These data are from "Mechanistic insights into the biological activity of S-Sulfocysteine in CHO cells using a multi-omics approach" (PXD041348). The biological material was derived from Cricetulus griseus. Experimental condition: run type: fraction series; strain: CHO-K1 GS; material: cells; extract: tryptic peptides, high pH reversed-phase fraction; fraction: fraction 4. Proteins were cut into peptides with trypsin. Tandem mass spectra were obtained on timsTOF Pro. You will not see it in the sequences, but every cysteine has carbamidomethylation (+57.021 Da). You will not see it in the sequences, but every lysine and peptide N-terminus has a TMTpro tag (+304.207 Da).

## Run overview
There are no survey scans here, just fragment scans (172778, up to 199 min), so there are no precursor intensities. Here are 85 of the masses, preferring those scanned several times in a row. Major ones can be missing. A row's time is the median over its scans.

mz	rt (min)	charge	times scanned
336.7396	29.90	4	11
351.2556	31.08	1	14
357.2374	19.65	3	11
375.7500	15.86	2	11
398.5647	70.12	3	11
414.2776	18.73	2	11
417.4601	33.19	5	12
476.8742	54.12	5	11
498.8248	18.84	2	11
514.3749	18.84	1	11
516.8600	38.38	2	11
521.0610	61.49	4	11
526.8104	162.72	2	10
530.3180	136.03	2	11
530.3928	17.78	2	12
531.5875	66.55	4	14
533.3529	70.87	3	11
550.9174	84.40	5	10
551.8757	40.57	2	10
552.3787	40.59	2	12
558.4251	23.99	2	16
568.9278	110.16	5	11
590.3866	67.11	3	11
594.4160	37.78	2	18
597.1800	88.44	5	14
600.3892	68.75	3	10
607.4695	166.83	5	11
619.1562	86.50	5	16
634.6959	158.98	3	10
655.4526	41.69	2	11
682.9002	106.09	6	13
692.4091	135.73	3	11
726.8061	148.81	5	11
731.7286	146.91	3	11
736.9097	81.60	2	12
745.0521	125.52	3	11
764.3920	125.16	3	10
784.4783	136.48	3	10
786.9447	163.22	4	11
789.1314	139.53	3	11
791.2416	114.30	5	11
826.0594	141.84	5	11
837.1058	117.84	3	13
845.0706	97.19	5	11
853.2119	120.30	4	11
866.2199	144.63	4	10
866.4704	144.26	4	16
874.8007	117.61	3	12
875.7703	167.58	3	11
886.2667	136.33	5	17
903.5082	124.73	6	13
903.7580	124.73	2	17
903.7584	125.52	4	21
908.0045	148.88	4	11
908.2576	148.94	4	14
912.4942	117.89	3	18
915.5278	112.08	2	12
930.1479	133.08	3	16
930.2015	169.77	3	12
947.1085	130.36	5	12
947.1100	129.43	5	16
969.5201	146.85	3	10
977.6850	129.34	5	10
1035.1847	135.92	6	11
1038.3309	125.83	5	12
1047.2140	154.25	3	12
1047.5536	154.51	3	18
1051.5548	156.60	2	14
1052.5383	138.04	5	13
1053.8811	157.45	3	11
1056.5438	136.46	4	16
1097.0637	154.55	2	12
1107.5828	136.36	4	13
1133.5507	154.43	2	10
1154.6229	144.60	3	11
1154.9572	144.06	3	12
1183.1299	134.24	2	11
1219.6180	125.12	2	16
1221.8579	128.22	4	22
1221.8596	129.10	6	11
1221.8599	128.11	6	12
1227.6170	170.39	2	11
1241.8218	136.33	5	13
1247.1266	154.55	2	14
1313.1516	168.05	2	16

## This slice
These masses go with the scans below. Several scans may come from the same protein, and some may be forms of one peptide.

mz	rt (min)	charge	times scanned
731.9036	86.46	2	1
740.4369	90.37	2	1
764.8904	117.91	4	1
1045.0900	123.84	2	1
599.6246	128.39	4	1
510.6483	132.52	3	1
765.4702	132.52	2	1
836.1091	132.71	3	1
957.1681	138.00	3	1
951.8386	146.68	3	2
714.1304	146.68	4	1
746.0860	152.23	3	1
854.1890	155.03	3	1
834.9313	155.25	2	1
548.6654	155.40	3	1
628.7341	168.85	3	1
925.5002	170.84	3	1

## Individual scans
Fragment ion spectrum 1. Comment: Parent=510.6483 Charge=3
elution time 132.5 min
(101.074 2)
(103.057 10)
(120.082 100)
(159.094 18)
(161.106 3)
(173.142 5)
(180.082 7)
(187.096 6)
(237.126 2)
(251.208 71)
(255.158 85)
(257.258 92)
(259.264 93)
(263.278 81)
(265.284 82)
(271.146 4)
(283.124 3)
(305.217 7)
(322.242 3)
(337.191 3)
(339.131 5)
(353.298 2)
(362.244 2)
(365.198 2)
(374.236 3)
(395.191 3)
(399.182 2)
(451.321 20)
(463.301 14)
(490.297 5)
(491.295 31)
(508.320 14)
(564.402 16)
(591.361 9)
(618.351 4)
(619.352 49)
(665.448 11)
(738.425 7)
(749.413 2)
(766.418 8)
Assignments:
- imm. F, 120.082
- imm. W, 159.094
- y1, 451.321
- a1, 463.301
- b1, 491.295
- y2, 564.402
- a2, 591.361
- b2, 619.352
- y3, 665.448
- a3, 738.425
- b3, 766.418
Best candidate: WQFVTLK
Match confidence: confident, 99%

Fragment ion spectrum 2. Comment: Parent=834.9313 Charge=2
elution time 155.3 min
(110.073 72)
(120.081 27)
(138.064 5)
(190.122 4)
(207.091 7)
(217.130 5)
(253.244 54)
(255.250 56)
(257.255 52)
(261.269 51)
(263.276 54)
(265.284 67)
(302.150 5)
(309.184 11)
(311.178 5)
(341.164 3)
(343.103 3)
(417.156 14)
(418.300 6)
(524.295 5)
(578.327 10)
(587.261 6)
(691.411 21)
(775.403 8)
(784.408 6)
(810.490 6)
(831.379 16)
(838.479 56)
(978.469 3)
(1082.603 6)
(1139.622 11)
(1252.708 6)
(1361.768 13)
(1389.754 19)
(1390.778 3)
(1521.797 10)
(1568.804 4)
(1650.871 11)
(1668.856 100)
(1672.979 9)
Assignments:
- imm. H, 110.073
- imm. F, 120.081
- int PFG, 302.150
- y3, 417.156
- b1, 418.300
- b2, 578.327
- y5, 587.261
- b3, 691.411
- b10++, 775.403
- a4, 810.490
- y7, 831.379
- b4, 838.479
- b6, 1082.603
- b7, 1139.622
- b8, 1252.708
- a9, 1361.768
- b9, 1389.754
- precursor, 1668.856
Best candidate: ICLFPFGLHCT
Match confidence: confident, 99%

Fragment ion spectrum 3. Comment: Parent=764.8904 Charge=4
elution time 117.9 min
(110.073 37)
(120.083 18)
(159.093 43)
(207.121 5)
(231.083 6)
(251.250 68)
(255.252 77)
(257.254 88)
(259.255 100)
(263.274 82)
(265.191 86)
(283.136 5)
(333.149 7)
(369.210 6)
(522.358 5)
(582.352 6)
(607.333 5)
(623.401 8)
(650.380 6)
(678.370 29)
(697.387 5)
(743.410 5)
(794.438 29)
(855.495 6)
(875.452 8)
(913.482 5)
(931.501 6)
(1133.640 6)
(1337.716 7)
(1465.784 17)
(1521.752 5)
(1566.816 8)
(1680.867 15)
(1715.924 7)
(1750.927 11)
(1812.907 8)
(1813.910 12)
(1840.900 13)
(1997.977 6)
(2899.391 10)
Assignments:
- imm. H, 110.073
- imm. F, 120.083
- imm. W, 159.093
- y2, 582.352
- y3, 697.387
- y4, 794.438
- y5-H2O, 913.482
- y5, 931.501
- b7, 1133.640
- b9, 1337.716
- b10, 1465.784
- b11, 1566.816
- b12, 1680.867
- a13, 1812.907
- a13 isotope, 1813.910
- b13, 1840.900
Best candidate: TLRPETMFGQTNCWVHPDMK
Match confidence: confident, 99%

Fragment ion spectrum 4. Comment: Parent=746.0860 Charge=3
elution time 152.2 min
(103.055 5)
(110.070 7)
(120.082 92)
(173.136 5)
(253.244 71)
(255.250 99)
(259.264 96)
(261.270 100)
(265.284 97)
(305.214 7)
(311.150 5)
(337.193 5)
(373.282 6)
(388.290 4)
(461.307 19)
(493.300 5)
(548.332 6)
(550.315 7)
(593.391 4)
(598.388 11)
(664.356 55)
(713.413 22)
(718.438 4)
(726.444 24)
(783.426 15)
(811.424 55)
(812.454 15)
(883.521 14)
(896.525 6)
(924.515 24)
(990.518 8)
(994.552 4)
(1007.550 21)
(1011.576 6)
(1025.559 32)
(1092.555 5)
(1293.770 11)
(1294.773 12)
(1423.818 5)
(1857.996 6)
Assignments:
- imm. F, 120.082
- cleaved tag, 305.214
- b2, 493.300
- b3, 550.315
- y2, 598.388
- b4, 664.356
- y3, 713.413
- int AVDK, 718.438
- a5, 783.426
- b5, 811.424
- y5, 883.521
- b6, 924.515
- y6-NH3, 994.552
- b7-H2O, 1007.550
- y6, 1011.576
- b7, 1025.559
Best candidate: STGNFLTLSQAVDKF
Match confidence: confident, 99%

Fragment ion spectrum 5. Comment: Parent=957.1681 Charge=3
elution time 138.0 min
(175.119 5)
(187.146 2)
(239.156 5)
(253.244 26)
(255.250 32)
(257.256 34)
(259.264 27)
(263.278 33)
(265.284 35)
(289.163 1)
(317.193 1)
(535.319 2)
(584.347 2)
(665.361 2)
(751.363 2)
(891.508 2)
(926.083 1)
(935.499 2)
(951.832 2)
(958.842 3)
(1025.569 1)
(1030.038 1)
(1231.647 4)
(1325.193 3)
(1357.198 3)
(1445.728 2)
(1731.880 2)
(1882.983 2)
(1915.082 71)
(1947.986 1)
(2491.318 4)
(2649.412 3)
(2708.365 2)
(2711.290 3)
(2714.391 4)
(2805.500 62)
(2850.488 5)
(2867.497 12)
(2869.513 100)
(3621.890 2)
Assignments:
- y1, 175.119
- b7, 1025.569
- y16++, 1030.038
- y8, 1231.647
- y10, 1445.728
- y13, 1731.880
- b18, 2491.318
- precursor, 2869.513
Best candidate: STGNFLTLSQAVDKFSADGM(ox)R
Match confidence: probable, 90%

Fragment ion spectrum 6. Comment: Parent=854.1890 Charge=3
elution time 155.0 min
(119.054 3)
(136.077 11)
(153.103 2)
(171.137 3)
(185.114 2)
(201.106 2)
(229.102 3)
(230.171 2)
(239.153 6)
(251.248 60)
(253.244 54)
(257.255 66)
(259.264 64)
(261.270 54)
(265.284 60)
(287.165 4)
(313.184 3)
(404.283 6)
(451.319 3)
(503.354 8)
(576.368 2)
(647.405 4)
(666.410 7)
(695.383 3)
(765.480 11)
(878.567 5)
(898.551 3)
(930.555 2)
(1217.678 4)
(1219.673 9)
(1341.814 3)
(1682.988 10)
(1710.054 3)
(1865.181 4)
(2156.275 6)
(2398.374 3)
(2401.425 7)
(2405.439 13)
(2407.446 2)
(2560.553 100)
Assignments:
- imm. Y, 136.077
- b1, 404.283
- y1, 451.319
- b2, 503.354
- b3, 666.410
- y3, 695.383
- b4, 765.480
- b5, 878.567
- y10++, 898.551
- y6, 1341.814
- y9, 1682.988
- precursor, 2560.553
Best candidate: VVYVLPMLTIKEDK
Match confidence: probable, 90%

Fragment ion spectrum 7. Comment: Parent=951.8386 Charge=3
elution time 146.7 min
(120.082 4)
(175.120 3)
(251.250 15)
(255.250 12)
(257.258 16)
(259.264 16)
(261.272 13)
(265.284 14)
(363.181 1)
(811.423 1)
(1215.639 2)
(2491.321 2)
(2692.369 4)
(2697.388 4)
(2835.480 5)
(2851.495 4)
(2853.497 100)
Against scan 5, the neutral mass is about 15.99 Da lighter. Shared peaks include that scan's b18 and y1. Shifted by that mass: that scan's y8 to 1215.639.
Assignments:
- imm. F, 120.082
- y1, 175.120
- y3, 363.181
- b5, 811.423
- y8, 1215.639
- b18, 2491.321
- precursor, 2853.497
Best candidate: STGNFLTLSQAVDKFSADGMR
Match confidence: possible, 60%

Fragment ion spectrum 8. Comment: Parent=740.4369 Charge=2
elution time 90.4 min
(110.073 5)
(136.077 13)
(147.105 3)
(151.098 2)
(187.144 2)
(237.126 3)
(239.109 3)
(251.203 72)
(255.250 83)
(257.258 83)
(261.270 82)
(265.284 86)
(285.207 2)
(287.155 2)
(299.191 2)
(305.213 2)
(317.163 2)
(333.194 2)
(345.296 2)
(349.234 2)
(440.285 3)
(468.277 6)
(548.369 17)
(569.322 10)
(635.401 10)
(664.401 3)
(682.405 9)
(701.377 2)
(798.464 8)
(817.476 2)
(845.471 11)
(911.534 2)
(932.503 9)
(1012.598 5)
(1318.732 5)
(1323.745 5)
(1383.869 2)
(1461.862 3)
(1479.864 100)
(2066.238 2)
Assignments:
- imm. Y, 136.077
- cleaved tag, 305.213
- a1, 440.285
- b1, 468.277
- y2, 548.369
- b2, 569.322
- y3, 635.401
- b3-H2O, 664.401
- b3, 682.405
- y4, 798.464
- a4, 817.476
- b4, 845.471
- y5, 911.534
- b5, 932.503
- y6, 1012.598
- precursor, 1479.864
Best candidate: YTIYSPK
Match confidence: confident, 99%

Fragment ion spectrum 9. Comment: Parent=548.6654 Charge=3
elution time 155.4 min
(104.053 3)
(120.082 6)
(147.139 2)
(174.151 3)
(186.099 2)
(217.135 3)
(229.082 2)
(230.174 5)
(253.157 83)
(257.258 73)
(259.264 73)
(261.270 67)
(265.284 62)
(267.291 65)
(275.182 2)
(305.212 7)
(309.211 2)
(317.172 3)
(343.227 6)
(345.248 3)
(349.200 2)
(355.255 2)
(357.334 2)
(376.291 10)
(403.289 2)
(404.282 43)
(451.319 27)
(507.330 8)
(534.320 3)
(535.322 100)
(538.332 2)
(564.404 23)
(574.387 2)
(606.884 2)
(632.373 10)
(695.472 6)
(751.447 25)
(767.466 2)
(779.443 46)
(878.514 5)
Assignments:
- imm. M, 104.053
- imm. F, 120.082
- cleaved tag, 305.212
- a1, 376.291
- b1, 404.282
- y1, 451.319
- a2, 507.330
- b2, 535.322
- y2, 564.404
- b3, 632.373
- a4, 751.447
- b4, 779.443
- b5, 878.514
Best candidate: VMPFVAMIK
Match confidence: confident, 99%

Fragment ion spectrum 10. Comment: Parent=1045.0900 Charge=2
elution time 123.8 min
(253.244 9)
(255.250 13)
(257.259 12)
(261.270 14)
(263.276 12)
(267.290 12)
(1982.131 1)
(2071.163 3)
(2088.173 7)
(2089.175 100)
Assignments:
- precursor, 2089.175
Best candidate: STGNFLTLSQAVDK
Match confidence: possible, 60%

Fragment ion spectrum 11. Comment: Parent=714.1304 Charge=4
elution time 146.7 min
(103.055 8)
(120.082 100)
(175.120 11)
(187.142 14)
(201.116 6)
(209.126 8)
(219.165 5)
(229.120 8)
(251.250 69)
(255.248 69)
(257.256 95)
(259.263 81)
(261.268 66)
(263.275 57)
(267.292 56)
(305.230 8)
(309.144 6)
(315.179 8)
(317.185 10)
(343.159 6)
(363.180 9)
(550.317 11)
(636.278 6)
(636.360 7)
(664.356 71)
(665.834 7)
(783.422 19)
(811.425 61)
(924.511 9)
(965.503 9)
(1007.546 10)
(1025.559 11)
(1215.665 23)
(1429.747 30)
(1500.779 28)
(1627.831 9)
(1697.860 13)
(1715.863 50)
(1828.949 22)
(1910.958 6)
Against scan 5, this peptide measures about 15.99 Da lighter. Shared peaks include scan 5's b7 and y1. Moved by the same mass: that scan's y8 to 1215.665, y10 to 1429.747, y13 to 1715.863.
Assignments:
- imm. F, 120.082
- y1, 175.120
- y3, 363.180
- b3, 550.317
- y6, 636.278
- a4, 636.360
- b4, 664.356
- y9++, 665.834
- b5, 811.425
- b6, 924.511
- y15++, 965.503
- b7-H2O, 1007.546
- b7, 1025.559
- y8, 1215.665
- y10, 1429.747
- y11, 1500.779
- y13-H2O, 1697.860
- y13, 1715.863
- y14, 1828.949
Best candidate: STGNFLTLSQAVDKFSADGMR
Match confidence: confident, 99%

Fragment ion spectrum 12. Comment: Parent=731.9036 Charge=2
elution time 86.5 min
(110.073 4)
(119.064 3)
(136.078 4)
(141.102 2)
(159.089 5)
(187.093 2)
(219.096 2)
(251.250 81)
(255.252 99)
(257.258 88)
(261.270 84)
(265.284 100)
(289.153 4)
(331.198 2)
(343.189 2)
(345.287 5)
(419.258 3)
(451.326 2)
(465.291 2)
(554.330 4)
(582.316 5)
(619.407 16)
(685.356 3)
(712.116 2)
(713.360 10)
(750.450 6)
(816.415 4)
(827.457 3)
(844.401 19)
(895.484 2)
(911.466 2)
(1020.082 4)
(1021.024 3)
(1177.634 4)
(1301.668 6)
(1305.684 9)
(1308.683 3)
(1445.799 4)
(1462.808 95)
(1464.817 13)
Assignments:
- imm. Y, 136.078
- b1, 419.258
- y1, 451.326
- a2, 554.330
- b2, 582.316
- y3, 619.407
- a3, 685.356
- b3, 713.360
- y4, 750.450
- b4, 844.401
- precursor, 1462.808
Best candidate: NYMMPAK
Match confidence: probable, 90%

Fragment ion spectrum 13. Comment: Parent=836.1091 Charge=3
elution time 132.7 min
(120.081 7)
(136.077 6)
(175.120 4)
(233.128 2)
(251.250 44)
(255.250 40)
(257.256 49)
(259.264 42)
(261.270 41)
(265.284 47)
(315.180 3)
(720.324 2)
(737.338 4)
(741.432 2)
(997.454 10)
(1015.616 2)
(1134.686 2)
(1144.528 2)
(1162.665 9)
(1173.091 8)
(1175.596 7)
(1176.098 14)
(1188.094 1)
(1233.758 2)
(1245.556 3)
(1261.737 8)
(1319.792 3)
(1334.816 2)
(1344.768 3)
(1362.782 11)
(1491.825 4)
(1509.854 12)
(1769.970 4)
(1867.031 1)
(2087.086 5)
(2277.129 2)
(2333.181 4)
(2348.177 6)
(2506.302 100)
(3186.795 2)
Assignments:
- imm. F, 120.081
- imm. Y, 136.077
- y1, 175.120
- y6-NH3, 720.324
- y6, 737.338
- y8, 997.454
- b3, 1015.616
- y9, 1144.528
- b4, 1162.665
- y10, 1245.556
- b5, 1261.737
- b6-H2O, 1344.768
- b6, 1362.782
- b7-H2O, 1491.825
- b7, 1509.854
- b9, 1769.970
- b10, 1867.031
- y14, 2087.086
- precursor, 2506.302
Best candidate: DKYFVTFPYPYMNGR
Match confidence: confident, 99%

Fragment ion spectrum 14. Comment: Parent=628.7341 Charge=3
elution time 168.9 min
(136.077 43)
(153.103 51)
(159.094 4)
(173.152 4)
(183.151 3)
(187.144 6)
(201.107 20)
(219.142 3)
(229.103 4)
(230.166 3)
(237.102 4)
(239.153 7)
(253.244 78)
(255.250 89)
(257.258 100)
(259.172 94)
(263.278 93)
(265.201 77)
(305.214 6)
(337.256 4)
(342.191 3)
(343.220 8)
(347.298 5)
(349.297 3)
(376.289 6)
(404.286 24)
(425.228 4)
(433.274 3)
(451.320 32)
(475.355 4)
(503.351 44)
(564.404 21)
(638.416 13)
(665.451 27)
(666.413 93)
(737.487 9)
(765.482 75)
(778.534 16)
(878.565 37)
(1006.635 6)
Compared with scan 6, the neutral mass is about 676.36 Da lighter. Shared peaks include scan 6's b1, b2, b3, b4, b5 and y1. Shifted by that mass: scan 6's y6 to 665.451 (y3 here), y9 to 1006.635 (y6 here).
Assignments:
- imm. Y, 136.077
- cleaved tag, 305.214
- a1, 376.289
- b1, 404.286
- y1, 451.320
- a2, 475.355
- b2, 503.351
- y2, 564.404
- a3, 638.416
- y3, 665.451
- b3, 666.413
- a4, 737.487
- b4, 765.482
- y4, 778.534
- b5, 878.565
- y6, 1006.635
Best candidate: VVYVLPMLTIK
Match confidence: confident, 99%

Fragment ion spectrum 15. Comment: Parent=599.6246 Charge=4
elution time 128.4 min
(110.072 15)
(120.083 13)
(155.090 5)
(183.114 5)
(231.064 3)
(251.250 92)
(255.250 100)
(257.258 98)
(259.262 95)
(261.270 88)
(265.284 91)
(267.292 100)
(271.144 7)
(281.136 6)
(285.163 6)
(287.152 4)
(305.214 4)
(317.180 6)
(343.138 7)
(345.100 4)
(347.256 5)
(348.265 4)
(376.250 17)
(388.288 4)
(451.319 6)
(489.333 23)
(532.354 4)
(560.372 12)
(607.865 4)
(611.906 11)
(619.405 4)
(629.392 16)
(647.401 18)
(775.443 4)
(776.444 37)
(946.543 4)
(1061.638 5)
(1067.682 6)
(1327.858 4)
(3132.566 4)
Assignments:
- cleaved tag, 305.214
- b1, 376.250
- y1, 451.319
- b2, 489.333
- b3, 560.372
- y5++, 611.906
- a4, 619.405
- b4-H2O, 629.392
- b4, 647.401
- b5, 776.444
- b7, 946.543
Best candidate: AIASELGNLPELKK
Match confidence: confident, 99%

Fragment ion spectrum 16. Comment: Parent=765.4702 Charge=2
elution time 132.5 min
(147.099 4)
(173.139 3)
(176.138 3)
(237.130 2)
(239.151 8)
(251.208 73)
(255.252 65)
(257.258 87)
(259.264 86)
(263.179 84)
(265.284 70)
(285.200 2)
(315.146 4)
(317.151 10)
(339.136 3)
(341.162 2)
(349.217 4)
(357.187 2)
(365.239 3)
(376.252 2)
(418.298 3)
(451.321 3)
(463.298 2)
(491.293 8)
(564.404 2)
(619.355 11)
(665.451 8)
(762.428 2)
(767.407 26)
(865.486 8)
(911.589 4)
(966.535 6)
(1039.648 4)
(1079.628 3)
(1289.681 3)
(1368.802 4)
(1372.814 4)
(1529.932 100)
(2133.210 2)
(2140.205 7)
Same neutral mass as scan 1, at another charge and at about the same time. Recurring here: scan 1's b1, b2, y1, y2 and y3.
Assignments:
- y1, 451.321
- a1, 463.298
- b1, 491.293
- y2, 564.404
- b2, 619.355
- y3, 665.451
- b4, 865.486
- y5, 911.589
- b5, 966.535
- y6, 1039.648
- b6, 1079.628
- precursor, 1529.932
Best candidate: WQFVTLK
Match confidence: probable, 90%

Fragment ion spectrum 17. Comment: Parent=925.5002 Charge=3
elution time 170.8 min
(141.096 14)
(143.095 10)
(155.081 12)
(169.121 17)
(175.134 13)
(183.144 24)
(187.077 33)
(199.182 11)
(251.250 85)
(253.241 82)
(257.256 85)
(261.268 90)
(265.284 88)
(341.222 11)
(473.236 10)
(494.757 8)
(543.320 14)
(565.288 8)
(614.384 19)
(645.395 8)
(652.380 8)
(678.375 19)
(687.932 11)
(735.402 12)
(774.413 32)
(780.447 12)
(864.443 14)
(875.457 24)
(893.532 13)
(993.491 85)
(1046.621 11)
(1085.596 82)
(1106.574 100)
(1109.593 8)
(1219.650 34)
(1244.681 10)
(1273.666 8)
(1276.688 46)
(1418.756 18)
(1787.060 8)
Assignments:
- y2, 614.384
- b3, 678.375
- b4, 735.402
- y3, 774.413
- b5, 864.443
- y4, 875.457
- b6, 993.491
- y6, 1085.596
- b7, 1106.574
- b8, 1219.650
- b9, 1276.688
- b11, 1418.756
Best candidate: ELMGEEILGAALSAPLTCYK
Match confidence: confident, 99%

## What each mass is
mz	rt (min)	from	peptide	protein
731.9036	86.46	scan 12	NYMMPAK	Lars1
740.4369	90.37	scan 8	YTIYSPK	Lars1
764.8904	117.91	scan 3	TLRPETMFGQTNCWVHPDMK	Lars1
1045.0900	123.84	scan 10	STGNFLTLSQAVDK (uncertain)	Lars1, if the peptide is right
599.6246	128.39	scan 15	AIASELGNLPELKK	Lars1
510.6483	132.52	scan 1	WQFVTLK	Lars1
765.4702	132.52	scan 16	WQFVTLK	Lars1
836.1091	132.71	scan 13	DKYFVTFPYPYMNGR	Lars1
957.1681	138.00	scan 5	STGNFLTLSQAVDKFSADGM(ox)R	Lars1
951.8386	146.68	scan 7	STGNFLTLSQAVDKFSADGMR (uncertain)	Lars1, if the peptide is right
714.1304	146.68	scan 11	STGNFLTLSQAVDKFSADGMR	Lars1
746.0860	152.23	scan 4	STGNFLTLSQAVDKF	Lars1
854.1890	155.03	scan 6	VVYVLPMLTIKEDK	Lars1
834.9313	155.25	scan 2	ICLFPFGLHCT	Lars1
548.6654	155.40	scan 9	VMPFVAMIK	Lars1
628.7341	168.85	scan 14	VVYVLPMLTIK	Lars1
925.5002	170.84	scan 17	ELMGEEILGAALSAPLTCYK	Lars1

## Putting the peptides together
- Scans 1, 2, 3, 4, 5, 6, 8, 9, 11, 12, 13, 14, 15, 16 and 17: 13 peptides of Leucine--tRNA ligase, cytoplasmic (Lars1, A0A9J7JD54). These scans cover residues 46-60, 85-95, 222-228, 239-245, 295-314, 353-386, 722-742, 917-923, 973-986 and 991-999 of its 1178 residues. Scans 7 and 10 may belong here too.